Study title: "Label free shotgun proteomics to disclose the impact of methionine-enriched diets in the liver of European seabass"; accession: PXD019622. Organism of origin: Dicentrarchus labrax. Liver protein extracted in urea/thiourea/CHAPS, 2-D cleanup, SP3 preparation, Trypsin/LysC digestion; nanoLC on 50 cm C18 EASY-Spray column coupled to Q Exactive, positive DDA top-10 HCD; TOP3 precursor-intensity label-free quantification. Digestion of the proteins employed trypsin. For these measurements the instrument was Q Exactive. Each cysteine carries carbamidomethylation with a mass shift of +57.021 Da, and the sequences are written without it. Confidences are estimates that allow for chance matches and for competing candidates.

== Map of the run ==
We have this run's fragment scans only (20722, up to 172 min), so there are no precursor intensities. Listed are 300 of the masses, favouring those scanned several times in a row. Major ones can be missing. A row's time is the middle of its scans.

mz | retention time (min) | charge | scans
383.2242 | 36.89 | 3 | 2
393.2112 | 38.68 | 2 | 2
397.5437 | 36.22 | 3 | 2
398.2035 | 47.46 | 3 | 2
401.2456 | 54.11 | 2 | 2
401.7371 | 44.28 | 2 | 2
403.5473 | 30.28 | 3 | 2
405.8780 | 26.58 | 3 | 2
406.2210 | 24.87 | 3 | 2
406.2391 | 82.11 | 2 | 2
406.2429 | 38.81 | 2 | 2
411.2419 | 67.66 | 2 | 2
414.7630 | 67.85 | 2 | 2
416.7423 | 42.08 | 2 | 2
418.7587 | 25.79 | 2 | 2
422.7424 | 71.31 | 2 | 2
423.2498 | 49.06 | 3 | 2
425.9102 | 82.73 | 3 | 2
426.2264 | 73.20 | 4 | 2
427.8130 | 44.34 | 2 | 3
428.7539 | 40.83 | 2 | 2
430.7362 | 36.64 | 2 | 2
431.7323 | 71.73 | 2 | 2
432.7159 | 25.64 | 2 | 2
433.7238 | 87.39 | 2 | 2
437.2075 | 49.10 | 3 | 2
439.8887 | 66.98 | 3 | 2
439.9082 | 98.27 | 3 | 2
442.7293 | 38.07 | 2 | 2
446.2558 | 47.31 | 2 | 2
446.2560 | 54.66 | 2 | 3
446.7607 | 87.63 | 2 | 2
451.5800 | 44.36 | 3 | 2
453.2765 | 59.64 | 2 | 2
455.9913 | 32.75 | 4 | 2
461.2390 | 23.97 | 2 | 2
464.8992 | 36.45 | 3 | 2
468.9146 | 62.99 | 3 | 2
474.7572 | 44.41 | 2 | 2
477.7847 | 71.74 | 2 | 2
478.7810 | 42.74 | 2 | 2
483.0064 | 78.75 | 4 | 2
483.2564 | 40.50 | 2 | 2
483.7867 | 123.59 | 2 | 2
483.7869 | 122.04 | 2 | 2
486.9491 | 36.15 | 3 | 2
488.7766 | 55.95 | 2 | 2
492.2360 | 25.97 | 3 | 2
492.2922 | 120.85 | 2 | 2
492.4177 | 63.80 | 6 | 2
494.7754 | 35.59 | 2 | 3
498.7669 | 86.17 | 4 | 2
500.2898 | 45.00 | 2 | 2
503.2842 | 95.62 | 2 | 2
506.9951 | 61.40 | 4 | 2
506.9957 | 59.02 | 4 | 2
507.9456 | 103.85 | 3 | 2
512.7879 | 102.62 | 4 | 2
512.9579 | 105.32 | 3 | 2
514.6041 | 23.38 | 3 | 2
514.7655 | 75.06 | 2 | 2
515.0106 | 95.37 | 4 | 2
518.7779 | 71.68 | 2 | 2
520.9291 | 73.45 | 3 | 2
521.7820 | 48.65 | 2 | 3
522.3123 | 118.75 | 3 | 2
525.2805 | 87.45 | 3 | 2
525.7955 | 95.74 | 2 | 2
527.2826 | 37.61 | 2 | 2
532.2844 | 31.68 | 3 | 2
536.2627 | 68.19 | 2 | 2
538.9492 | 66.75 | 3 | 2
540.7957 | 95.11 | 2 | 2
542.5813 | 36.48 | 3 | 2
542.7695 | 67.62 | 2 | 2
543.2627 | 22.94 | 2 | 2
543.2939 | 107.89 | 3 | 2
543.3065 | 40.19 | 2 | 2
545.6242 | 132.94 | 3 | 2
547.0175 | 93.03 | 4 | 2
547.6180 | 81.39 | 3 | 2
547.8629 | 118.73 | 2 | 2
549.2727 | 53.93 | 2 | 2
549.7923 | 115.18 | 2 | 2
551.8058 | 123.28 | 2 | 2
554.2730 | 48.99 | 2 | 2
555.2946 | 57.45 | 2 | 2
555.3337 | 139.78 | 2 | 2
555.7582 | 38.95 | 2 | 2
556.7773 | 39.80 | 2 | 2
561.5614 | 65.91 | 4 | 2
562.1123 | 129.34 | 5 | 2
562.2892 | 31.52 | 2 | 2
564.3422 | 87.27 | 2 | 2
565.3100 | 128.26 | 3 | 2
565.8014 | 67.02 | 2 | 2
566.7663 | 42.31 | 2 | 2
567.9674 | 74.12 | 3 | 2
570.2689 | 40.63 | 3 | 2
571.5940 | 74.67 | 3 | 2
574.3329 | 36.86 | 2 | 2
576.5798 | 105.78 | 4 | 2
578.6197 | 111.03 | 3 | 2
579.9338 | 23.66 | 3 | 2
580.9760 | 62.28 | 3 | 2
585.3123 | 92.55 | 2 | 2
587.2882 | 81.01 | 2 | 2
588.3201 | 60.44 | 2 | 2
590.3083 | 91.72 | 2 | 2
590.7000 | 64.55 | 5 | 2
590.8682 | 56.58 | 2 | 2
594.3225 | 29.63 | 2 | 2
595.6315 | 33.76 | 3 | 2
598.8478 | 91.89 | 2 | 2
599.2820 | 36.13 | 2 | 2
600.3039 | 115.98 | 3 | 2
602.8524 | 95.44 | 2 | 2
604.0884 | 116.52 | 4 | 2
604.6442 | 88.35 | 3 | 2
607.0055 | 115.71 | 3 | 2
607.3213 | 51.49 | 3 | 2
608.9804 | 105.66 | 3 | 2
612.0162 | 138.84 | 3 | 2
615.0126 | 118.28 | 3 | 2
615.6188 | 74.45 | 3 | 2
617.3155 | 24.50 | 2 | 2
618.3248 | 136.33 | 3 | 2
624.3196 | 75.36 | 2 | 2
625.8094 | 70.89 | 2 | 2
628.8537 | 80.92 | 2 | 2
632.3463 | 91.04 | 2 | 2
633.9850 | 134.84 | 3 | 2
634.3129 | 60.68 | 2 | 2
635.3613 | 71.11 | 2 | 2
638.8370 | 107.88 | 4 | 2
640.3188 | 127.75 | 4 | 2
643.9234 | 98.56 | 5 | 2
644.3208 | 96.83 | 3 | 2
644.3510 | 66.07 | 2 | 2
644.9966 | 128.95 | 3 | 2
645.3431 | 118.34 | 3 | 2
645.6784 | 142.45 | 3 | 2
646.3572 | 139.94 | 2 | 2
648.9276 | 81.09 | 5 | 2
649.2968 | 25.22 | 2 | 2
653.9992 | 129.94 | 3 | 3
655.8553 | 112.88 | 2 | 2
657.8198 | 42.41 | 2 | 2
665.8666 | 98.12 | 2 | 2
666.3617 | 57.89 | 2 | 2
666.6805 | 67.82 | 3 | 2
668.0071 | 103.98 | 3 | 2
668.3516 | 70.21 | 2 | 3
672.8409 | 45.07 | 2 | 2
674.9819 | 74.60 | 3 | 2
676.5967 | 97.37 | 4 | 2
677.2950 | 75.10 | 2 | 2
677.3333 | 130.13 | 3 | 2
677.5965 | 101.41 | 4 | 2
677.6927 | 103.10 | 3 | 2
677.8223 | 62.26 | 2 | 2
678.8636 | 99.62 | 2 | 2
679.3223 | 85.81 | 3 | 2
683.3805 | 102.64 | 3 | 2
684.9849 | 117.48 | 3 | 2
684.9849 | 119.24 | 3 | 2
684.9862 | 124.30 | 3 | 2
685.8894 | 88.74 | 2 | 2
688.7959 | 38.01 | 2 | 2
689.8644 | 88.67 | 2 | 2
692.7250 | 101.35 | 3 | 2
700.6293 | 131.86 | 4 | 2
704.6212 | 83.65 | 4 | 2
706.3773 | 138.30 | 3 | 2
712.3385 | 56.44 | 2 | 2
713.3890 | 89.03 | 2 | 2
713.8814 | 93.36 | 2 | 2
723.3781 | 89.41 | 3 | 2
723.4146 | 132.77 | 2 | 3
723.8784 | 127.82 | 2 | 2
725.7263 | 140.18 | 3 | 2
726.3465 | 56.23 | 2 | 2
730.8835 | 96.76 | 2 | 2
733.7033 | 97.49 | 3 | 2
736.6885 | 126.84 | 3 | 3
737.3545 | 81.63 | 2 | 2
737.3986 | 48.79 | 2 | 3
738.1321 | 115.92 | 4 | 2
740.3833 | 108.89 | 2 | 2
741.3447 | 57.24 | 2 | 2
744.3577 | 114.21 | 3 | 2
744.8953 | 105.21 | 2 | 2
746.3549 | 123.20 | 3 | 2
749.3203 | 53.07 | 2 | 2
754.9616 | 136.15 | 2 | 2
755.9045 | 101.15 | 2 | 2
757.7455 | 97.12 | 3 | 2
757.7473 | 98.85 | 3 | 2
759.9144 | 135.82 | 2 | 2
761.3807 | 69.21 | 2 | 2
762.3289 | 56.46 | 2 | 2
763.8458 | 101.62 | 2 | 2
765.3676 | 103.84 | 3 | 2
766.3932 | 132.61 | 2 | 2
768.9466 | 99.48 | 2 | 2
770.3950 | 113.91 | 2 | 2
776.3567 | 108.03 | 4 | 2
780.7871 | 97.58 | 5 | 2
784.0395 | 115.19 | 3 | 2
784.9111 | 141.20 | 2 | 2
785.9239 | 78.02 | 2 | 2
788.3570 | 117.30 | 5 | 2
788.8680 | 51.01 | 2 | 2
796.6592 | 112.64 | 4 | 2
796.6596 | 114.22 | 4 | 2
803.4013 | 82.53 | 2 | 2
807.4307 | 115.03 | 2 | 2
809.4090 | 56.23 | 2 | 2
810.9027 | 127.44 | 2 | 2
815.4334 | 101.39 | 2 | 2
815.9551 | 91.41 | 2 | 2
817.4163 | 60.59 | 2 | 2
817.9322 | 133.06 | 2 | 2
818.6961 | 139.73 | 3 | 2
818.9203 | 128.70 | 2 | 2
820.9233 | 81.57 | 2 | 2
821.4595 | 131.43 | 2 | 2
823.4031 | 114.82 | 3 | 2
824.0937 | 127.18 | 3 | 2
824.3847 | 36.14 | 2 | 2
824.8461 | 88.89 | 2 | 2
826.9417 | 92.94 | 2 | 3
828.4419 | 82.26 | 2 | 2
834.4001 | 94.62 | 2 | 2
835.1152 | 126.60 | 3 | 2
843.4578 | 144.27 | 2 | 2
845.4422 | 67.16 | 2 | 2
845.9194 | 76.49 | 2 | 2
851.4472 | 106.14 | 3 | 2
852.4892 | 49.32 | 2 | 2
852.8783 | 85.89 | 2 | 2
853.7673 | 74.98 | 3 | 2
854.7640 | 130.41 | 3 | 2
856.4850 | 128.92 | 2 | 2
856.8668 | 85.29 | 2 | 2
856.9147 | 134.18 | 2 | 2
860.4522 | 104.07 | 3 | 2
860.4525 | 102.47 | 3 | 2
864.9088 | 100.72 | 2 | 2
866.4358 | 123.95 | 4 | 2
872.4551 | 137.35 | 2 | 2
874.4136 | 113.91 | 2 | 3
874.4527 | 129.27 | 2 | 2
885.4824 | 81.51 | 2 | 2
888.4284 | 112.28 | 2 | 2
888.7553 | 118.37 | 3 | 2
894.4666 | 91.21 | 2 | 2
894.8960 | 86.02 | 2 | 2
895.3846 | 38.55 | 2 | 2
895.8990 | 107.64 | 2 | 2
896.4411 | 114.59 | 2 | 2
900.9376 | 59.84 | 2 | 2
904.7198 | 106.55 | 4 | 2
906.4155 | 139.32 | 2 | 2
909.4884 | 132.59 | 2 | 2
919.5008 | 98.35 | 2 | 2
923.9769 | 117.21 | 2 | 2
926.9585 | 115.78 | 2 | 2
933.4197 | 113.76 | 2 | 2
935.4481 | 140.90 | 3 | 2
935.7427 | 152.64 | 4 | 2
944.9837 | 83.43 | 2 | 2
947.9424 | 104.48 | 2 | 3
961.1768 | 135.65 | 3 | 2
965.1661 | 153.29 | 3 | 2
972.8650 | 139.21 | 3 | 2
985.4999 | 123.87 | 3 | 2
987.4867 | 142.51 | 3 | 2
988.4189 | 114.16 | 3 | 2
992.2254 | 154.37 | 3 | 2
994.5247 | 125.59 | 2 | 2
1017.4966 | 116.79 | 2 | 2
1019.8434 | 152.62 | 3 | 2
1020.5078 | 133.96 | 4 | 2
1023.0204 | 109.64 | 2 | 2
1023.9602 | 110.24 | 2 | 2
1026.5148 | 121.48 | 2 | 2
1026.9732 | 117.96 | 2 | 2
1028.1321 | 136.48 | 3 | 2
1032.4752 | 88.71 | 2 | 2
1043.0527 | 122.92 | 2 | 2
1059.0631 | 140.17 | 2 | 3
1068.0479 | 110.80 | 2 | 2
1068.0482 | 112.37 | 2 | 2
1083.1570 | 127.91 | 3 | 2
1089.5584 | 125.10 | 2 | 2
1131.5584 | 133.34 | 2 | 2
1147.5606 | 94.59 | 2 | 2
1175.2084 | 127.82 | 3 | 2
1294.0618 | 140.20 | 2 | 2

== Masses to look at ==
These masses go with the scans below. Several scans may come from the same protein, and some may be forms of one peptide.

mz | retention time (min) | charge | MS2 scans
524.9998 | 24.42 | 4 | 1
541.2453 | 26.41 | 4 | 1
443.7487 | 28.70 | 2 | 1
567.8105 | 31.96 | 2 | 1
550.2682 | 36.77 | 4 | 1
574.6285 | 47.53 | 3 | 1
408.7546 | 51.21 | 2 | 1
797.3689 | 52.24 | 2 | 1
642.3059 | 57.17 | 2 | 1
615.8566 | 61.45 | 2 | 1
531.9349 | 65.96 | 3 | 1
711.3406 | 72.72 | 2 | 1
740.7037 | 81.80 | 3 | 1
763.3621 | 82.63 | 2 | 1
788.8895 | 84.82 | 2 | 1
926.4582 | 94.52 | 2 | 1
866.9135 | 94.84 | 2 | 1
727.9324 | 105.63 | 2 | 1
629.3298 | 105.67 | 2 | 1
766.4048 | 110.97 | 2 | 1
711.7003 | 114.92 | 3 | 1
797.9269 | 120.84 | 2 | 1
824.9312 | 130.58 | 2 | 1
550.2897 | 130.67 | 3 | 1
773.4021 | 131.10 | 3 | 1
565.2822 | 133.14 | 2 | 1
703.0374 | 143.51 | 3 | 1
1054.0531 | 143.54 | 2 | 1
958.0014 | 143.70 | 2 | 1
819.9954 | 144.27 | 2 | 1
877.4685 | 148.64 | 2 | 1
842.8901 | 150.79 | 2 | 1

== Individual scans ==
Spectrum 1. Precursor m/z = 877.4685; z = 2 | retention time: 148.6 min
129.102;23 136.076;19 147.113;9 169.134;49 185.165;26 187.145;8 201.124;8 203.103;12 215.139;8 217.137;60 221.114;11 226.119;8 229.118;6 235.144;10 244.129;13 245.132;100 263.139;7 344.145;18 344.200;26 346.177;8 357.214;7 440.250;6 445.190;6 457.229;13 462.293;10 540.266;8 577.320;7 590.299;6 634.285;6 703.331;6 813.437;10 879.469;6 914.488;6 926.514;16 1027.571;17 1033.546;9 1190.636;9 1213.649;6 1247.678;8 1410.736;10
Match: LMVYTIDDLIDKLTT
Probability: 0.99
Fragment matches: 136.08 is immonium Y, 187.15 is int TI-CO, 201.12 is int ID-CO, 203.10 is y2-H2O, 215.14 is int TI, 217.14 is a2, 221.11 is y2, 229.12 is int ID, 235.14 is int VY-CO, 244.13 is int DK, 245.13 is b2, 263.14 is int VY, 344.15 is int IDD, 344.20 is b3, 357.21 is int IDK, 457.23 is int IDDL, 462.29 is y4, 577.32 is y5, 590.30 is b5-H2O, 1033.55 is y9, 1247.68 is y11, 1410.74 is y12

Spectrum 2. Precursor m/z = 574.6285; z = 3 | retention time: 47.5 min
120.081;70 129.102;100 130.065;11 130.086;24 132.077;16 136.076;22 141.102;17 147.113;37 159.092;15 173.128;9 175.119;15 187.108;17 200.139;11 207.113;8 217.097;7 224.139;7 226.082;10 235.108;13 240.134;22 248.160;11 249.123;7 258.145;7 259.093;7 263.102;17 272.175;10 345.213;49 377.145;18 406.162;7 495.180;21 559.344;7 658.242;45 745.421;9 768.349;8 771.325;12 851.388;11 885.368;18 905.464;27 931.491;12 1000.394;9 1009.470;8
Match: KEFEEKGEWTLPTK
Probability: 0.99
Fragment matches: 120.08 is immonium F, 129.10 is y1-H2O, 130.09 is y1-NH3, 147.11 is y1, 159.09 is immonium W, 240.13 is b2-H2O, 248.16 is y2, 258.15 is b2, 345.21 is y3, 406.16 is int EFE, 559.34 is y5, 745.42 is y6, 931.49 is y8

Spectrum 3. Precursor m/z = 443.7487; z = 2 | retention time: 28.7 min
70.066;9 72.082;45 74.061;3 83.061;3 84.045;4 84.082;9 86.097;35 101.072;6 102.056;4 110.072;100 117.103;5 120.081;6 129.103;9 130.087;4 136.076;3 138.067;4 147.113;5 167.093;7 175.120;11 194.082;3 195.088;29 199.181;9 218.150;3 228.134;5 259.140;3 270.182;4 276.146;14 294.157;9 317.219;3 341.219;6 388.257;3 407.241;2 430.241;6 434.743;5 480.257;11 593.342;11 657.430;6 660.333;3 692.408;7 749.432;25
Match: HGVIGFTR
Probability: 0.99
Fragment matches: 72.08 is immonium V, 74.06 is immonium T, 86.10 is immonium L/I, 110.07 is immonium H, 120.08 is immonium F, 167.09 is a2, 175.12 is y1, 195.09 is b2, 259.14 is y2-NH3, 270.18 is int GVI, 276.15 is b3-H2O, 294.16 is b3, 407.24 is b4, 434.74 is prec-H2O^2, 480.26 is y4, 593.34 is y5, 692.41 is y6, 749.43 is y7

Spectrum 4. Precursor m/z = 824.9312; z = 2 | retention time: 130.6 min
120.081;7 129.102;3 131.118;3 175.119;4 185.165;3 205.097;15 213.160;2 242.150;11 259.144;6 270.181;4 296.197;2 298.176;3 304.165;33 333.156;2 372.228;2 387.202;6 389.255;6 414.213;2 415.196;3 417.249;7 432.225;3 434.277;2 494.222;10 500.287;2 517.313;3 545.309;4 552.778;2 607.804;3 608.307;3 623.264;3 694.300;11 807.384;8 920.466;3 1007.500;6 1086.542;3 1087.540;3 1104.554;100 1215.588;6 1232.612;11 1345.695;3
Match: FGVLQPSLIAEGMMR
Probability: 0.99
Fragment matches: 120.08 is immonium F, 175.12 is y1, 185.17 is int VL-CO, 205.10 is b2, 213.16 is int VL, 242.15 is int LQ, 270.18 is int GVL, 298.18 is int PSL, 304.17 is b3, 389.26 is a4, 417.25 is b4, 494.22 is y4, 517.31 is a5, 545.31 is b5, 552.78 is y10^2, 607.80 is y11-H2O^2, 608.31 is y11-H2O^2 iso1, 623.26 is y5, 694.30 is y6, 807.38 is y7, 920.47 is y8, 1007.50 is y9, 1086.54 is y10-H2O, 1087.54 is y10-H2O iso1, 1104.55 is y10, 1215.59 is y11-NH3, 1232.61 is y11, 1345.70 is y12

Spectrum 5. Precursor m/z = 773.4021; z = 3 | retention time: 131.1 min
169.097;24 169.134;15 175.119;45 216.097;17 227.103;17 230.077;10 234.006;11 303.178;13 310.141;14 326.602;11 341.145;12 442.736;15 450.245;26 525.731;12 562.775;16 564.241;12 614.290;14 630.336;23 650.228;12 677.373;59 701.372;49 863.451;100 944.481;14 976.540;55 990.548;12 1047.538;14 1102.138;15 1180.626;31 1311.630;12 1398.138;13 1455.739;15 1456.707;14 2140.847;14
Match: APPHINAPPDQGFLWNIFQR
Probability: 0.99
Fragment matches: 169.10 is b2, 175.12 is y1, 303.18 is y2, 310.14 is int PPD, 341.15 is int PDQ, 450.25 is y3, 630.34 is b6, 677.37 is y5, 701.37 is b7, 863.45 is y6, 976.54 is y7, 1180.63 is y9, 1455.74 is b14

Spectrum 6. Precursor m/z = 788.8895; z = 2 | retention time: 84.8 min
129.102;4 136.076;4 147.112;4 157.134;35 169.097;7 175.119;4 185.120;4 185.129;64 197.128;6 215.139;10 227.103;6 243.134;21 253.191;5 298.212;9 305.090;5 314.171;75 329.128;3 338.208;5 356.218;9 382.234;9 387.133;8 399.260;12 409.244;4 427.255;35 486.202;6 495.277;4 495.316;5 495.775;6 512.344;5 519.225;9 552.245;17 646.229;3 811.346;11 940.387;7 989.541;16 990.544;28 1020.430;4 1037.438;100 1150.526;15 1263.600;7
Match: ALEILPECVCSSAK
Probability: 0.99
Fragment matches: 129.10 is y1-H2O, 147.11 is y1, 157.13 is a2, 185.13 is b2, 215.14 is int LE-CO, 227.10 is int PE, 243.13 is int LE, 314.17 is b3, 338.21 is int LEI-H2O, 356.22 is int LEI, 387.13 is int PEC, 399.26 is a4, 409.24 is b4-H2O, 427.26 is b4, 486.20 is int PECV, 519.23 is y9^2, 552.25 is y5, 646.23 is int PECVC, 811.35 is y7, 940.39 is y8, 1037.44 is y9, 1150.53 is y10, 1263.60 is y11

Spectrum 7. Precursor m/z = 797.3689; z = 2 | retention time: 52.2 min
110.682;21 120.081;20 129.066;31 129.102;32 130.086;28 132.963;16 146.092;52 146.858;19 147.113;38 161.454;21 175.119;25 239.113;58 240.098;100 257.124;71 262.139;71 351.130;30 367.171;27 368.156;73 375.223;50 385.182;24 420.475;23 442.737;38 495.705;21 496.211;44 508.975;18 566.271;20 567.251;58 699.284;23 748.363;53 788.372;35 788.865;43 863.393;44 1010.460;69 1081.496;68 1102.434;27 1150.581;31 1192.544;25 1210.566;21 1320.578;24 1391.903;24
Match: QQQQAFDNCVLDK
Probability: 0.99
Fragment matches: 120.08 is immonium F, 129.10 is y1-H2O, 130.09 is y1-NH3, 147.11 is y1, 239.11 is b2-H2O, 240.10 is b2-NH3, 257.12 is b2, 262.14 is y2, 367.17 is b3-H2O, 368.16 is b3-NH3, 375.22 is y3, 385.18 is b3, 496.21 is b4-NH3, 566.27 is b5-H2O, 567.25 is b5-NH3, 748.36 is y6, 863.39 is y7, 1010.46 is y8, 1081.50 is y9, 1102.43 is b9-H2O, 1320.58 is y11-NH3

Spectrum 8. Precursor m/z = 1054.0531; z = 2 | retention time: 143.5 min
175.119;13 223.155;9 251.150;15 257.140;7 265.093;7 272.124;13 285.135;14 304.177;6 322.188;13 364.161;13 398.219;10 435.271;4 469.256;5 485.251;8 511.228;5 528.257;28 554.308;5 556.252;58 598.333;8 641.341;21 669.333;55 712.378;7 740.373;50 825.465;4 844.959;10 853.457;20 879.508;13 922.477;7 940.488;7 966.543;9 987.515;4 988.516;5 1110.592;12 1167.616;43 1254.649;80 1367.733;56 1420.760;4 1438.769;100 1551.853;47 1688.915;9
Match: DGVFHLALSGGSSPLALYFR
Probability: 0.99
Fragment matches: 175.12 is y1, 223.16 is int HL-CO, 251.15 is int HL, 257.14 is int FH-CO, 272.12 is b3, 285.14 is int FH, 304.18 is y2-H2O, 322.19 is y2, 398.22 is int FHL, 435.27 is int HLAL, 469.26 is int FHLA, 485.25 is y3, 528.26 is a5, 556.25 is b5, 598.33 is y4, 641.34 is a6, 669.33 is b6, 712.38 is a7, 740.37 is b7, 825.47 is a8, 844.96 is y16^2, 853.46 is b8, 879.51 is y7, 922.48 is b9-H2O, 940.49 is b9, 966.54 is y8, 1110.59 is y10, 1167.62 is y11, 1254.65 is y12, 1367.73 is y13, 1420.76 is y14-H2O, 1438.77 is y14, 1551.85 is y15, 1688.92 is y16

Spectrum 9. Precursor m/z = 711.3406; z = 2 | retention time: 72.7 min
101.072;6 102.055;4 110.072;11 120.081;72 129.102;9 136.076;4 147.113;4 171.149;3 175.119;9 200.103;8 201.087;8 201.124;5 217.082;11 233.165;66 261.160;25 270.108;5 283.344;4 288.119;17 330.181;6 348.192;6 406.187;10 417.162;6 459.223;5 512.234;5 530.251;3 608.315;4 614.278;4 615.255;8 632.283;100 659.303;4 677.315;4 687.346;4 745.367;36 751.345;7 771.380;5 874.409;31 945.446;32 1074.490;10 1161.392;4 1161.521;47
Match: FLSEAELPECAR
Probability: 0.99
Fragment matches: 102.06 is immonium E, 120.08 is immonium F, 175.12 is y1, 201.09 is int EA, 201.12 is int LS, 217.08 is int SE, 233.17 is a2, 261.16 is b2, 270.11 is int SEA-H2O, 288.12 is int SEA, 330.18 is b3-H2O, 348.19 is b3, 406.19 is y3, 417.16 is int SEAE, 459.22 is b4-H2O, 615.26 is y5-NH3, 632.28 is y5, 659.30 is b6-H2O, 677.32 is b6, 745.37 is y6, 874.41 is y7, 945.45 is y8, 1074.49 is y9, 1161.52 is y10

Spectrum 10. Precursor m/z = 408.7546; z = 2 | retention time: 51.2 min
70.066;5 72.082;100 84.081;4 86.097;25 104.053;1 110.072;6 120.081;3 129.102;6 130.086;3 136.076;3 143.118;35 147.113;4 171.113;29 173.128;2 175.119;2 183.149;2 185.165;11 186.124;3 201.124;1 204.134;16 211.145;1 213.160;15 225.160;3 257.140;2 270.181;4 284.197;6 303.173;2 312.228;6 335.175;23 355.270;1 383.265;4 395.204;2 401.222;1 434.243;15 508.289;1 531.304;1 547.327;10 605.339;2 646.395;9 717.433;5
Match: VAVLVMGK
Probability: 0.99
Fragment matches: 72.08 is immonium V, 84.08 is immonium K-NH3, 86.10 is immonium L/I, 104.05 is immonium M, 129.10 is y1-H2O, 130.09 is y1-NH3, 143.12 is a2, 147.11 is y1, 171.11 is b2, 185.17 is int VL-CO, 186.12 is y2-H2O, 204.13 is y2, 213.16 is int VL, 270.18 is b3, 284.20 is int AVL, 312.23 is int VLV, 335.18 is y3, 355.27 is a4, 383.27 is b4, 401.22 is int LVMG, 434.24 is y4, 547.33 is y5, 646.40 is y6, 717.43 is y7

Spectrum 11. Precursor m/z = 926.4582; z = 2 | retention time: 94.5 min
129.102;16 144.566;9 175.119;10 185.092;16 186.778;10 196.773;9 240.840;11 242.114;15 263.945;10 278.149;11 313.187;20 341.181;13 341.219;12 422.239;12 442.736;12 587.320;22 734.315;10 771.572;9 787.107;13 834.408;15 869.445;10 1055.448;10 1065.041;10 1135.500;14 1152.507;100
Match: SPGVVFLPGYGSNMNGQK
Probability: 0.90
Fragment matches: 129.10 is y1-H2O, 185.09 is b2, 242.11 is b3, 313.19 is a4, 341.18 is b4, 422.24 is b5-H2O, 587.32 is b6, 834.41 is y16^2, 1055.45 is y10, 1135.50 is y11-NH3, 1152.51 is y11

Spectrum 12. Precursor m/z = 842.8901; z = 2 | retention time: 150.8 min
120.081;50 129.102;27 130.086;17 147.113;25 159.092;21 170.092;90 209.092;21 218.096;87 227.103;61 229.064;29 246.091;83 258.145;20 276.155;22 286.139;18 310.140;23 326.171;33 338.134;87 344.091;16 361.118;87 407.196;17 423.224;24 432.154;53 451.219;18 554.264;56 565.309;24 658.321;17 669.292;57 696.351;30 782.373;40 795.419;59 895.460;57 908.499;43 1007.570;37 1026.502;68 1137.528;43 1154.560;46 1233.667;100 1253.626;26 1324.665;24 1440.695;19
Match: NMDAVQMLLDFMEK
Probability: 0.99
Fragment matches: 120.08 is immonium F, 129.10 is y1-H2O, 130.09 is y1-NH3, 147.11 is y1, 218.10 is a2, 229.06 is b2-NH3, 246.09 is b2, 258.15 is y2-H2O, 276.16 is y2, 286.14 is int DAV, 344.09 is b3-NH3, 361.12 is b3, 407.20 is y3, 432.15 is b4, 554.26 is y4, 669.29 is y5, 782.37 is y6, 895.46 is y7, 1026.50 is y8, 1137.53 is y9-NH3, 1154.56 is y9, 1253.63 is y10, 1324.67 is y11

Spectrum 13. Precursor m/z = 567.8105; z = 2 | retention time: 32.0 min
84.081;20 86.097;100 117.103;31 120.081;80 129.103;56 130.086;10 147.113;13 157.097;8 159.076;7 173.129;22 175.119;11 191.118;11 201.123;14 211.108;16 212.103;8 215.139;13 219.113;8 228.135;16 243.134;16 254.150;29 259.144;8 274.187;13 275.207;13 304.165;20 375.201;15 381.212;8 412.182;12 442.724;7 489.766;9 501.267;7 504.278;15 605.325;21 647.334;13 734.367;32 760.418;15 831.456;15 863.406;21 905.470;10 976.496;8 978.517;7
Match: GVFAIQEDKK
Probability: 0.99
Fragment matches: 84.08 is immonium K-NH3, 86.10 is immonium L/I, 120.08 is immonium F, 129.10 is a2, 130.09 is y1-NH3, 147.11 is y1, 157.10 is b2, 191.12 is int FA-CO, 219.11 is int FA, 275.21 is y2, 304.17 is b3, 375.20 is b4, 489.77 is y8^2, 501.27 is y4-H2O, 647.33 is y5, 760.42 is y6, 831.46 is y7, 978.52 is y8

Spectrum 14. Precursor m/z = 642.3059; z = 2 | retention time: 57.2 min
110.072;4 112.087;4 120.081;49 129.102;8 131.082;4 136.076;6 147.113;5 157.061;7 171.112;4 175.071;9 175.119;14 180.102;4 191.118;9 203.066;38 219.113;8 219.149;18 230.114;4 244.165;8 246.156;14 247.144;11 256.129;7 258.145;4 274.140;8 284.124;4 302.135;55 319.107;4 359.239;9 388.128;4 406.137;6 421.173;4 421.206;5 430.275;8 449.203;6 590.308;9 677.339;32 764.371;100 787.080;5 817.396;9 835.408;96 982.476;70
Match: SDVFASSCAIAR
Probability: 0.99
Fragment matches: 112.09 is immonium R-NH3, 120.08 is immonium F, 175.07 is a2, 175.12 is y1, 191.12 is int FA-CO, 203.07 is b2, 219.11 is int FA, 219.15 is int VF-CO, 246.16 is y2, 247.14 is int VF, 274.14 is a3, 284.12 is b3-H2O, 302.14 is b3, 319.11 is int SCA, 359.24 is y3, 406.14 is int ASSC, 421.21 is a4, 430.28 is y4, 449.20 is b4, 590.31 is y5, 677.34 is y6, 764.37 is y7, 817.40 is y8-H2O, 835.41 is y8, 982.48 is y9

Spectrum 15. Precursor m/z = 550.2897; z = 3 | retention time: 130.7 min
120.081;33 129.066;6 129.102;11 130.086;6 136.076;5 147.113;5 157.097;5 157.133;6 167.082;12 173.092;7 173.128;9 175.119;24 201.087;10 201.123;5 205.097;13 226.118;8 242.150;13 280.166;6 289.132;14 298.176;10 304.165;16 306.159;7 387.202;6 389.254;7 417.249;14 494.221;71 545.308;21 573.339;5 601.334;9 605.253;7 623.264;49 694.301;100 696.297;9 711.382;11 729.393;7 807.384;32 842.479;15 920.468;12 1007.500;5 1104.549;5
The same neutral mass as scan 4, in a different charge state and at about the same time. The peaks in common include that scan's y1, y4, y5, y6, y7, y8, y9 and y10.
Match: FGVLQPSLIAEGMMR
Probability: 0.99
Fragment matches: 120.08 is immonium F, 129.10 is int GV-CO, 157.10 is int GV, 173.09 is int AE-CO, 173.13 is int SL-CO, 175.12 is y1, 201.09 is int AE, 201.12 is int SL, 205.10 is b2, 226.12 is int QP, 242.15 is int LQ, 280.17 is int PSL-H2O, 289.13 is y2-NH3, 298.18 is int PSL, 304.17 is b3, 306.16 is y2, 389.25 is a4, 417.25 is b4, 494.22 is y4, 545.31 is b5, 605.25 is y5-H2O, 623.26 is y5, 694.30 is y6, 711.38 is b7-H2O, 729.39 is b7, 807.38 is y7, 842.48 is b8, 920.47 is y8, 1007.50 is y9, 1104.55 is y10

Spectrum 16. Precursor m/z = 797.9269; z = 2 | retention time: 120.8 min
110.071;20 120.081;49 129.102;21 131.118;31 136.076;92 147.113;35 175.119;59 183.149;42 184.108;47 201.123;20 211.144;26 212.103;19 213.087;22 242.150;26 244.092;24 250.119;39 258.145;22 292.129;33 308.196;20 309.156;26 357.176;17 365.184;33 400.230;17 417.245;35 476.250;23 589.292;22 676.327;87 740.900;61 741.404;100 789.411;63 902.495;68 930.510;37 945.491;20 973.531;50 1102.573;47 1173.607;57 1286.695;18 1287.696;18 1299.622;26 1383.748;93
Match: NPPLAEALLSGDLER
Probability: 0.99
Fragment matches: 175.12 is y1, 183.15 is int PL-CO, 184.11 is a2, 201.12 is int LS, 211.14 is int PL, 212.10 is b2, 258.15 is int LSG, 292.13 is b3-NH3, 308.20 is int PPL, 309.16 is b3, 417.25 is y3, 476.25 is b5-NH3, 589.29 is y5, 676.33 is y6, 740.90 is y14^2, 741.40 is y14^2 iso1, 789.41 is y7, 902.50 is y8, 973.53 is y9, 1102.57 is y10, 1173.61 is y11, 1286.70 is y12, 1287.70 is y12 iso1, 1383.75 is y13

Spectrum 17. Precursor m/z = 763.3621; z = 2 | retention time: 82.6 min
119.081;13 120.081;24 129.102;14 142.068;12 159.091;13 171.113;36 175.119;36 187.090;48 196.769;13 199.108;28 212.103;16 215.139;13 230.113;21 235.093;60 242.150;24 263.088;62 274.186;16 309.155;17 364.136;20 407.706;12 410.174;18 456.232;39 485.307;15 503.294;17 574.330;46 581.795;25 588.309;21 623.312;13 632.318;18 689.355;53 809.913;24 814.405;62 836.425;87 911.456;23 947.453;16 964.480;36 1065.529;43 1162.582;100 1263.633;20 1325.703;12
Match: MMTPTQFDASQLR
Probability: 0.99
Fragment matches: 120.08 is immonium F, 171.11 is int TP-CO, 175.12 is y1, 199.11 is int TP, 212.10 is int TQ-H2O, 230.11 is int TQ, 235.09 is a2, 242.15 is int QL, 263.09 is b2, 364.14 is b3, 503.29 is y4, 574.33 is y5, 581.80 is y10^2, 623.31 is y11-H2O^2, 632.32 is y11^2, 689.36 is y6, 836.43 is y7, 947.45 is y8-NH3, 964.48 is y8, 1065.53 is y9, 1162.58 is y10, 1263.63 is y11

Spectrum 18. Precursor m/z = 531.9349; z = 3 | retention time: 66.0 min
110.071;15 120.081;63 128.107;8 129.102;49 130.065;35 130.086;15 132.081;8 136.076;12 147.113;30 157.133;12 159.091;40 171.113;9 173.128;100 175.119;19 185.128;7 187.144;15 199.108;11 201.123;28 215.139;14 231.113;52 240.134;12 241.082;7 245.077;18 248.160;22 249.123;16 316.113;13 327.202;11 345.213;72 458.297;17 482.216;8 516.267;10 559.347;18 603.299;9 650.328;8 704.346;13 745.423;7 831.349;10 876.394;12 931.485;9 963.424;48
Against scan 2, this peptide measures about 128.08 Da lighter. Recurring here: that scan's y1, y2, y3, y5, y6 and y8.
Match: EFEEKGEWTLPTK
Probability: 0.90
Fragment matches: 120.08 is immonium F, 129.10 is y1-H2O, 130.09 is y1-NH3, 147.11 is y1, 159.09 is immonium W, 248.16 is y2, 249.12 is a2, 327.20 is y3-H2O, 345.21 is y3, 458.30 is y4, 559.35 is y5, 650.33 is y11-H2O^2, 745.42 is y6, 831.35 is b7-H2O, 931.49 is y8

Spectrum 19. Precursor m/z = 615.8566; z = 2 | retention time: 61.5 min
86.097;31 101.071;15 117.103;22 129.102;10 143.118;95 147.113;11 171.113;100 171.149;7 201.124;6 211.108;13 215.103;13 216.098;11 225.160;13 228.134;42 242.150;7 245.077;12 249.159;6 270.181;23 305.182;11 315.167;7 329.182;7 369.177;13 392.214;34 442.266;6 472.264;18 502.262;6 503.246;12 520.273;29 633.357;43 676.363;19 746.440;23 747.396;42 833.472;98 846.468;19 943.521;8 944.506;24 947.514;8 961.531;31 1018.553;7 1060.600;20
Match: AVVQSLLQSSAK
Probability: 0.99
Fragment matches: 86.10 is immonium L/I, 101.07 is immonium Q, 129.10 is y1-H2O, 143.12 is a2, 147.11 is y1, 171.11 is b2, 201.12 is y2-NH3, 216.10 is int QS, 228.13 is int VQ, 242.15 is int LQ, 270.18 is b3, 305.18 is y3, 315.17 is int VQS, 329.18 is int QSL, 392.21 is y4, 442.27 is int QSLL, 472.26 is y9-H2O^2, 502.26 is y5-H2O, 503.25 is y5-NH3, 520.27 is y5, 633.36 is y6, 746.44 is y7, 833.47 is y8, 943.52 is y9-H2O, 944.51 is y9-NH3, 961.53 is y9, 1060.60 is y10
Likely interfering peptide: VDATVATELASR (2+, m/z 616.83): 215.10 is b2, 676.36 is y6, 747.40 is y7, 846.47 is y8, 947.51 is y9, 1018.55 is y10

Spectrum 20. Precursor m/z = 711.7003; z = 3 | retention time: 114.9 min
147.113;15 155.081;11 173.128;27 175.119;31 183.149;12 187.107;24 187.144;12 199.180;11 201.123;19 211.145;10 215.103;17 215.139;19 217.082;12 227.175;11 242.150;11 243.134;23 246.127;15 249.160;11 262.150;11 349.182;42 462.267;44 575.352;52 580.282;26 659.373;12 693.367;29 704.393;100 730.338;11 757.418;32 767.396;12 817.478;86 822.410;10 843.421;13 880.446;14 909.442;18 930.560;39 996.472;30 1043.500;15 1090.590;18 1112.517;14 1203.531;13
Match: EAIKGAGTDEACLIEILSSR
Probability: 0.99
Fragment matches: 173.13 is int LS-CO, 175.12 is y1, 199.18 is int LI-CO, 201.12 is int LS, 215.14 is int IE-CO, 217.08 is int TD, 227.18 is int LI, 243.13 is int IE, 262.15 is y2, 349.18 is y3, 462.27 is y4, 575.35 is y5, 704.39 is y6, 817.48 is y7, 843.42 is b9, 930.56 is y8, 1043.50 is b11, 1090.59 is y9, 1203.53 is b12

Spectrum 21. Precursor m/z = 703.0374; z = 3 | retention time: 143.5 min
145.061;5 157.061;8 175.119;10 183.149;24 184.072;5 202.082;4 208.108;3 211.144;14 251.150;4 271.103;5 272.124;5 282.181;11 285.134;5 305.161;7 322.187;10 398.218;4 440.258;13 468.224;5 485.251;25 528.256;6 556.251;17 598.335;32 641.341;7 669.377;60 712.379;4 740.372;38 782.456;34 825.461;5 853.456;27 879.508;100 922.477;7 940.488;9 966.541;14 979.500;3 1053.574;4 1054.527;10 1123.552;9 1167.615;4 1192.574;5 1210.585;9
The same neutral mass as scan 8, in a different charge state and at about the same time. Shared peaks include that scan's b9, y1, y2, y3, y4, y7, y8 and y11.
Match: DGVFHLALSGGSSPLALYFR
Probability: 0.99
Fragment matches: 145.06 is a2, 175.12 is y1, 183.15 is int PL-CO, 184.07 is int SGG-H2O, 202.08 is int SGG, 211.14 is int PL, 251.15 is int HL, 272.12 is b3, 282.18 is int PLA, 285.13 is int FH, 305.16 is y2-NH3, 322.19 is y2, 398.22 is int FHL, 440.26 is y7^2, 468.22 is y3-NH3, 485.25 is y3, 528.26 is a5, 556.25 is b5, 598.34 is y4, 669.38 is y5, 712.38 is a7, 740.37 is b7, 782.46 is y6, 825.46 is a8, 853.46 is b8, 879.51 is y7, 922.48 is b9-H2O, 940.49 is b9, 966.54 is y8, 979.50 is b10-H2O, 1053.57 is y9, 1054.53 is b11, 1123.55 is b12-H2O, 1167.62 is y11, 1210.59 is b13-H2O

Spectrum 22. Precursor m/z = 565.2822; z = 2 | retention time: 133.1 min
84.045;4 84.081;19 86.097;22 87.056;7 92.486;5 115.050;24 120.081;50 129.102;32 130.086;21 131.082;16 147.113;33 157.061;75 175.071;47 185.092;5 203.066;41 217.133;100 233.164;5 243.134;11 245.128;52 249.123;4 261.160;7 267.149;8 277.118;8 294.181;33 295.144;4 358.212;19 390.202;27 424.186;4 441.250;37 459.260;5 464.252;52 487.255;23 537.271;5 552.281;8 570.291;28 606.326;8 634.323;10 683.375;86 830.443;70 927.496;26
Match: SDPFLEFFK
Probability: 0.99
Fragment matches: 84.05 is immonium E-H2O, 84.08 is immonium K-NH3, 86.10 is immonium L/I, 120.08 is immonium F, 129.10 is y1-H2O, 130.09 is y1-NH3, 147.11 is y1, 175.07 is a2, 203.07 is b2, 217.13 is int PF-CO, 233.16 is int FL-CO, 243.13 is int LE, 245.13 is int PF, 249.12 is int EF-CO, 261.16 is int FL, 267.15 is int FF-CO, 277.12 is int EF, 294.18 is y2, 295.14 is int FF, 358.21 is int PFL, 390.20 is int FLE, 424.19 is int EFF, 441.25 is y3, 464.25 is y7^2, 487.26 is int PFLE, 537.27 is int FLEF, 552.28 is y4-H2O, 570.29 is y4, 634.32 is int PFLEF, 683.38 is y5, 830.44 is y6, 927.50 is y7

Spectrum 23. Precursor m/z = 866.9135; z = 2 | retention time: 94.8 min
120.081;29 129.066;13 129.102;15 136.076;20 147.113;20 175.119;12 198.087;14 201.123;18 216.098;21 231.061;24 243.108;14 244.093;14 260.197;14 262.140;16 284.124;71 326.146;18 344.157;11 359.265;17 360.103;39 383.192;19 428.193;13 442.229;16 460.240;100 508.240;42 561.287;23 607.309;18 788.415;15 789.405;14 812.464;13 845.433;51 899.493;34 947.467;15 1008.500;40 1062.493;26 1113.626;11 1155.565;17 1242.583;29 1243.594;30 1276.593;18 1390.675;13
Match: GANTFSFYGGGLTPTDK
Probability: 0.99
Fragment matches: 120.08 is immonium F, 129.07 is b2, 129.10 is y1-H2O, 136.08 is immonium Y, 147.11 is y1, 198.09 is int NT-H2O, 216.10 is int NT, 243.11 is b3, 262.14 is y2, 326.15 is b4-H2O, 344.16 is b4, 442.23 is y4-H2O, 460.24 is y4, 561.29 is y5, 788.42 is y8, 845.43 is y9, 1008.50 is y10, 1155.57 is y11

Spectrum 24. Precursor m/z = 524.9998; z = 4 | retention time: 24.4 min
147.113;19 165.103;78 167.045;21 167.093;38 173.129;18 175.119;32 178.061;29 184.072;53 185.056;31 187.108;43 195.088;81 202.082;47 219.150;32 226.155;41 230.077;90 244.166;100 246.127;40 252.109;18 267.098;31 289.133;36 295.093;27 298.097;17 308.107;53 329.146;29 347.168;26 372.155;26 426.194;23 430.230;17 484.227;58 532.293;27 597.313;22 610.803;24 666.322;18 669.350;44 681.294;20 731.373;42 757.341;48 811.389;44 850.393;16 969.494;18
Match: NDVFCLQNHNSVHCKPK
Probability: 0.99
Fragment matches: 147.11 is y1, 202.08 is a2, 226.16 is y2-H2O, 230.08 is b2, 244.17 is y2, 329.15 is b3, 426.19 is int HCK, 532.29 is y4, 610.80 is y10^2, 666.32 is y11-NH3^2, 669.35 is y5, 731.37 is y12^2, 811.39 is y13^2, 969.49 is y8

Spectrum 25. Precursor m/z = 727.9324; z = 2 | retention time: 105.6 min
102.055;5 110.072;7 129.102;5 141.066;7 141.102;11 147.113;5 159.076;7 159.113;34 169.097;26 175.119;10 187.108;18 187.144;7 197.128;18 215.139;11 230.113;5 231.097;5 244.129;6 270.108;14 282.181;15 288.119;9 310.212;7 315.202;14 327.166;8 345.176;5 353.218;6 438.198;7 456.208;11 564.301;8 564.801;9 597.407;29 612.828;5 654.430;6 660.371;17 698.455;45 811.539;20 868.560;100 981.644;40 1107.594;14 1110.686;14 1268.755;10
Match: SVGTELGITPVIIR
Probability: 0.99
Fragment matches: 102.06 is immonium E, 141.07 is int GT-H2O, 159.08 is int GT, 159.11 is a2, 169.10 is b2-H2O, 175.12 is y1, 187.11 is b2, 187.14 is int IT-CO, 197.13 is int PV, 215.14 is int IT, 231.10 is int TE, 244.13 is b3, 270.11 is int GTE-H2O, 288.12 is int GTE, 310.21 is int PVI, 327.17 is b4-H2O, 345.18 is b4, 456.21 is b5-H2O, 597.41 is y5, 698.46 is y6, 811.54 is y7, 868.56 is y8, 981.64 is y9, 1110.69 is y10, 1268.76 is y12

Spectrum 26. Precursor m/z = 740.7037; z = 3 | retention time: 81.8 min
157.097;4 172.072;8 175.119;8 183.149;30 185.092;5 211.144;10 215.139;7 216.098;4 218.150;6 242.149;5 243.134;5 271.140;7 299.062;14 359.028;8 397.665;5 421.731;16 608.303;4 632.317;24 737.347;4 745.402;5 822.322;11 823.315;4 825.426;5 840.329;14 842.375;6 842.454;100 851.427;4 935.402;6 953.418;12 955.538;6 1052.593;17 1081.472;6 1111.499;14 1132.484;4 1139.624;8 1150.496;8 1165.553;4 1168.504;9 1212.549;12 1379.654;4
Match: EAENHCVLQSPIPITCPVR
Probability: 0.99
Fragment matches: 157.10 is int SP-CO, 175.12 is y1, 183.15 is int PI-CO, 185.09 is int SP, 211.14 is int PI, 215.14 is int IT, 216.10 is int QS, 242.15 is int LQ, 421.73 is y7^2, 632.32 is y5, 745.40 is y6, 822.32 is b7-H2O, 825.43 is y7-NH3, 840.33 is b7, 842.45 is y7, 935.40 is b8-H2O, 953.42 is b8, 955.54 is y8, 1052.59 is y9, 1081.47 is b9, 1139.62 is y10, 1150.50 is b10-H2O, 1168.50 is b10

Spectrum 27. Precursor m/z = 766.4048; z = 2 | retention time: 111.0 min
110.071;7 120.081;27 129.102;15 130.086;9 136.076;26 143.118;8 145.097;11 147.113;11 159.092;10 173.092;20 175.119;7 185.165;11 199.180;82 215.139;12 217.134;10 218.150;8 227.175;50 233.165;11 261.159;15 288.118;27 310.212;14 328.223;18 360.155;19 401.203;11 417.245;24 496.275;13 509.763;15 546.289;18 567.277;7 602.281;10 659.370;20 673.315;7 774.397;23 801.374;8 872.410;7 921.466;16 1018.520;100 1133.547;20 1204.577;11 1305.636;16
Match: LLTADPFDLEAQAK
Probability: 0.99
Fragment matches: 120.08 is immonium F, 129.10 is y1-H2O, 130.09 is y1-NH3, 145.10 is int TA-CO, 147.11 is y1, 173.09 is int TA, 199.18 is a2, 215.14 is int LT, 218.15 is y2, 227.18 is b2, 288.12 is int TAD, 310.21 is b3-H2O, 328.22 is b3, 360.16 is int DPF, 401.20 is int LTAD, 417.25 is y4, 496.28 is b5-H2O, 509.76 is y9^2, 546.29 is y5, 567.28 is y10^2, 602.28 is int PFDLE, 659.37 is y6, 673.32 is int PFDLEA, 774.40 is y7, 921.47 is y8, 1018.52 is y9, 1133.55 is y10, 1204.58 is y11, 1305.64 is y12

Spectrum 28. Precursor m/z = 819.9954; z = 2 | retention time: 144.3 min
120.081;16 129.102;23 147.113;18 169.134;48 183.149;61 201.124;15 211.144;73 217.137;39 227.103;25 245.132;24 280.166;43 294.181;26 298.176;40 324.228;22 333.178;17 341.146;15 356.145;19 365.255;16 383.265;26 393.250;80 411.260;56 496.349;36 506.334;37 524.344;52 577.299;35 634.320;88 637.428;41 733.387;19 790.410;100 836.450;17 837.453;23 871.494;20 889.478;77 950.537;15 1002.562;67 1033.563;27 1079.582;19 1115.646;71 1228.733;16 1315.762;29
Match: LPLSIIIVGVGPADFK
Probability: 0.99
Fragment matches: 120.08 is immonium F, 129.10 is y1-H2O, 147.11 is y1, 183.15 is a2, 201.12 is int LS, 211.14 is b2, 280.17 is int PLS-H2O, 294.18 is y2, 298.18 is int PLS, 324.23 is b3, 341.15 is int GPAD, 383.27 is a4, 393.25 is b4-H2O, 411.26 is b4, 496.35 is a5, 506.33 is b5-H2O, 524.34 is b5, 577.30 is y5, 634.32 is y6, 637.43 is b6, 733.39 is y7, 790.41 is y8, 889.48 is y9, 1002.56 is y10, 1115.65 is y11, 1228.73 is y12, 1315.76 is y13

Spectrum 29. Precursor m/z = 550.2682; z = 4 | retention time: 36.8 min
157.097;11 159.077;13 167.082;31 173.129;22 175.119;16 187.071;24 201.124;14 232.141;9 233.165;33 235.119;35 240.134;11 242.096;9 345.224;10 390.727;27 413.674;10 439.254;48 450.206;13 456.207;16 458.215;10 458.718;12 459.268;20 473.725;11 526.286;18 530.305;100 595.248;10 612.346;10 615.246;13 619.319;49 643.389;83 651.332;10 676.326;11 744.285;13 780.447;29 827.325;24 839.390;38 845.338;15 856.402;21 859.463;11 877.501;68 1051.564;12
Match: QMEKDETVGESSPHIANIGR
Probability: 0.99
Fragment matches: 157.10 is int VG, 159.08 is int GE-CO, 173.13 is int TV-CO, 175.12 is y1, 187.07 is int GE, 201.12 is int TV, 232.14 is y2, 235.12 is int PH, 242.10 is b2-H2O, 345.22 is y3, 390.73 is y7^2, 439.25 is y8^2, 459.27 is y4, 526.29 is y10^2, 530.31 is y5, 615.25 is b5-NH3, 619.32 is y12^2, 643.39 is y6, 744.29 is b6-NH3, 780.45 is y7, 845.34 is b7-NH3, 877.50 is y8, 1051.56 is y10

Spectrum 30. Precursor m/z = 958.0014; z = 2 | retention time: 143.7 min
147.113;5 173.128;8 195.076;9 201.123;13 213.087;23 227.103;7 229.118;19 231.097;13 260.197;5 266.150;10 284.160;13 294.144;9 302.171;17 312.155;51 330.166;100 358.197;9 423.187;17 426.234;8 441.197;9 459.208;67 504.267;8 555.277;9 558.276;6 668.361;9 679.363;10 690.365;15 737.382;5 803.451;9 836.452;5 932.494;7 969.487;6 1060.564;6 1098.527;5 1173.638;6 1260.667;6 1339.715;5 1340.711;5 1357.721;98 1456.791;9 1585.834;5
Match: [Acetyl]-STVEVPSLQELSVDEIK
Probability: 0.99
Fragment matches: 147.11 is y1, 173.13 is int TV-CO, 201.12 is int TV, 213.09 is b2-H2O, 229.12 is int VE, 231.10 is b2, 260.20 is y2, 266.15 is int VPS-H2O, 284.16 is int VPS, 302.17 is a3, 312.16 is b3-H2O, 330.17 is b3, 426.23 is int PSLQ, 441.20 is b4-H2O, 459.21 is b4, 504.27 is y4, 555.28 is int PSLQE, 558.28 is b5, 668.36 is int PSLQEL, 679.36 is y12^2, 690.37 is y6, 803.45 is y7, 932.49 is y8, 1173.64 is y10, 1260.67 is y11, 1339.72 is y12-H2O, 1340.71 is y12-H2O iso1, 1357.72 is y12, 1456.79 is y13, 1585.83 is y14

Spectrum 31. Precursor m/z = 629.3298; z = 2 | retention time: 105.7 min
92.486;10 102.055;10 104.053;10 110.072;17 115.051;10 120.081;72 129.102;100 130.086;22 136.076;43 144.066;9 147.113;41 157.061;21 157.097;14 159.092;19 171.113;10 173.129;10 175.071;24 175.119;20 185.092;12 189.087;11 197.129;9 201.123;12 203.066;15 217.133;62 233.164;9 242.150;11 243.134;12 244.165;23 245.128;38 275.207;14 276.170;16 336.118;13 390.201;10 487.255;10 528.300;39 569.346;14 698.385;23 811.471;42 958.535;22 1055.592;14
Compared with scan 22, this peptide measures about 128.10 Da heavier. Recurring here: that scan's b2 and y1. Moved by the same mass: scan 22's y3 to 569.35 (y4 here), y4 to 698.39 (y5 here), y5 to 811.47 (y6 here), y6 to 958.54 (y7 here), y7 to 1055.59 (y8 here).
Match: SDPFLEFFKK
Probability: 0.99
Fragment matches: 102.06 is immonium E, 120.08 is immonium F, 129.10 is y1-H2O, 130.09 is y1-NH3, 147.11 is y1, 175.07 is a2, 203.07 is b2, 275.21 is y2, 390.20 is int FLE, 487.26 is int PFLE, 528.30 is y8^2, 569.35 is y4, 698.39 is y5, 811.47 is y6, 958.54 is y7, 1055.59 is y8

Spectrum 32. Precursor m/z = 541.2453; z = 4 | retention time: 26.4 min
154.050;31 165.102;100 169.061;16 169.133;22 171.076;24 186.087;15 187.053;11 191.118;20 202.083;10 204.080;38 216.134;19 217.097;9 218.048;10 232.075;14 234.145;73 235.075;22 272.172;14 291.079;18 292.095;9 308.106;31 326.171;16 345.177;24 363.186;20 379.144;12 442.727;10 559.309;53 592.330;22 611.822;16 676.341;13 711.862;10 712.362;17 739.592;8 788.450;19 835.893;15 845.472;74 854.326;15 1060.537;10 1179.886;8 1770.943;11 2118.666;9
Match: FCANSCAECHRPIPVESK
Probability: 0.90
Fragment matches: 216.13 is y2-H2O, 234.15 is y2, 308.11 is b2, 326.17 is int PVE, 345.18 is y3-H2O, 363.19 is y3, 379.14 is b3, 559.31 is y5, 611.82 is y10^2, 676.34 is y11^2, 711.86 is y12^2

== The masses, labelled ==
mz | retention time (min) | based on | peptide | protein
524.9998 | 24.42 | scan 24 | NDVFCLQNHNSVHCKPK | h6pd
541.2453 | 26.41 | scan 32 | FCANSCAECHRPIPVESK | Four and a half LIM domains protein 1 (A0A8P4JZM0)
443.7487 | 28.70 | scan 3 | HGVIGFTR | hpgd
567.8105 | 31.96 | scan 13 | GVFAIQEDKK | NADH-cytochrome b5 reductase (A0A8C4I1R2)
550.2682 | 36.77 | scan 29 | QMEKDETVGESSPHIANIGR | capzb
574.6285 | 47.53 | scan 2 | KEFEEKGEWTLPTK | Palmitoyl-protein thioesterase ABHD10, mitochondrial (A0A8P4KE15)
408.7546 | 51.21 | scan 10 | VAVLVMGK | h6pd
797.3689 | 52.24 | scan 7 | QQQQAFDNCVLDK | ndufa8
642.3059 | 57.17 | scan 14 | SDVFASSCAIAR | Aminopeptidase like 1 (A0A8P4G9P6)
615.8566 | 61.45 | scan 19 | AVVQSLLQSSAK | hpgd
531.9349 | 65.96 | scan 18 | EFEEKGEWTLPTK | Palmitoyl-protein thioesterase ABHD10, mitochondrial (A0A8P4KE15)
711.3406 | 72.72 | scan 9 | FLSEAELPECAR | ddi2
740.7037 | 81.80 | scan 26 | EAENHCVLQSPIPITCPVR | Palmitoyl-protein thioesterase ABHD10, mitochondrial (A0A8P4KE15)
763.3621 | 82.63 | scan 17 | MMTPTQFDASQLR | ANXA11B
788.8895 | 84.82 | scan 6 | ALEILPECVCSSAK | cct8
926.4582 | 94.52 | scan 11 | SPGVVFLPGYGSNMNGQK | Palmitoyl-protein thioesterase ABHD10, mitochondrial (A0A8P4KE15)
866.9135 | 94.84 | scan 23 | GANTFSFYGGGLTPTDK | h6pd
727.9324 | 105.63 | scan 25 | SVGTELGITPVIIR | Aminopeptidase like 1 (A0A8P4G9P6)
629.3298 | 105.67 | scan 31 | SDPFLEFFKK | CPNE1
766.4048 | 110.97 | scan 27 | LLTADPFDLEAQAK | ddi2
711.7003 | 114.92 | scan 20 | EAIKGAGTDEACLIEILSSR | ANXA11B
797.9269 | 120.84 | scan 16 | NPPLAEALLSGDLER | ddi2
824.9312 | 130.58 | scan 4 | FGVLQPSLIAEGMMR | hpgd
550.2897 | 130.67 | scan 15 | FGVLQPSLIAEGMMR | hpgd
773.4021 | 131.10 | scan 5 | APPHINAPPDQGFLWNIFQR | PDCD6
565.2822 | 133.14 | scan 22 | SDPFLEFFK | CPNE1
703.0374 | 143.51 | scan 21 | DGVFHLALSGGSSPLALYFR | h6pd
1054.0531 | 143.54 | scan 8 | DGVFHLALSGGSSPLALYFR | h6pd
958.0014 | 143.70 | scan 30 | [Acetyl]-STVEVPSLQELSVDEIK | ndufa8
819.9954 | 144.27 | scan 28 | LPLSIIIVGVGPADFK | CPNE1
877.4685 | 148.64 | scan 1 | LMVYTIDDLIDKLTT | Palmitoyl-protein thioesterase ABHD10, mitochondrial (A0A8P4KE15)
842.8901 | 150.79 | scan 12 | NMDAVQMLLDFMEK | Synembryn (A0A8C4IFH0)

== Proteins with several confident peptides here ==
- Scans 1, 2, 11, 18 and 26: 5 peptides of Palmitoyl-protein thioesterase ABHD10, mitochondrial (A0A8P4KE15). These scans cover residues 84-101, 204-217, 233-251 and 298-312 of its 314 residues.
- Scans 3, 4, 15 and 19: 3 peptides of 15-hydroxyprostaglandin dehydrogenase [NAD(+)] (hpgd, A0A8P4K058). These scans cover residues 20-31, 156-163 and 217-231 of its 261 residues.
- Scans 7 and 30: 2 peptides of NADH dehydrogenase [ubiquinone] 1 alpha subcomplex subunit 8 (ndufa8, A0A8P4KGE9). These scans cover residues 2-18 and 101-113 of its 171 residues.
- Scans 8, 10, 21, 23 and 24: 4 peptides of GDH/6PGL endoplasmic bifunctional protein (h6pd, A0A8P4G5N0). These scans cover residues 61-77, 380-396, 582-601 and 742-749 of its 791 residues.
- Scans 9, 16 and 27: 3 peptides of Ubiquitin-like domain-containing protein (ddi2, A0A8C4NZQ8). These scans cover residues 189-203, 225-238 and 385-396 of its 928 residues.
- Scans 14 and 25: 2 peptides of Aminopeptidase like 1 (A0A8P4G9P6). These scans cover residues 118-129 and 206-219 of its 526 residues.
- Scans 17 and 20: 2 peptides of Annexin (ANXA11B, E6ZHH6). These scans cover residues 269-301 of its 504 residues.
- Scans 22, 28 and 31: 3 peptides of Cpne1 protein (CPNE1, E6ZGF6). These scans cover residues 30-39 and 319-334 of its 407 residues.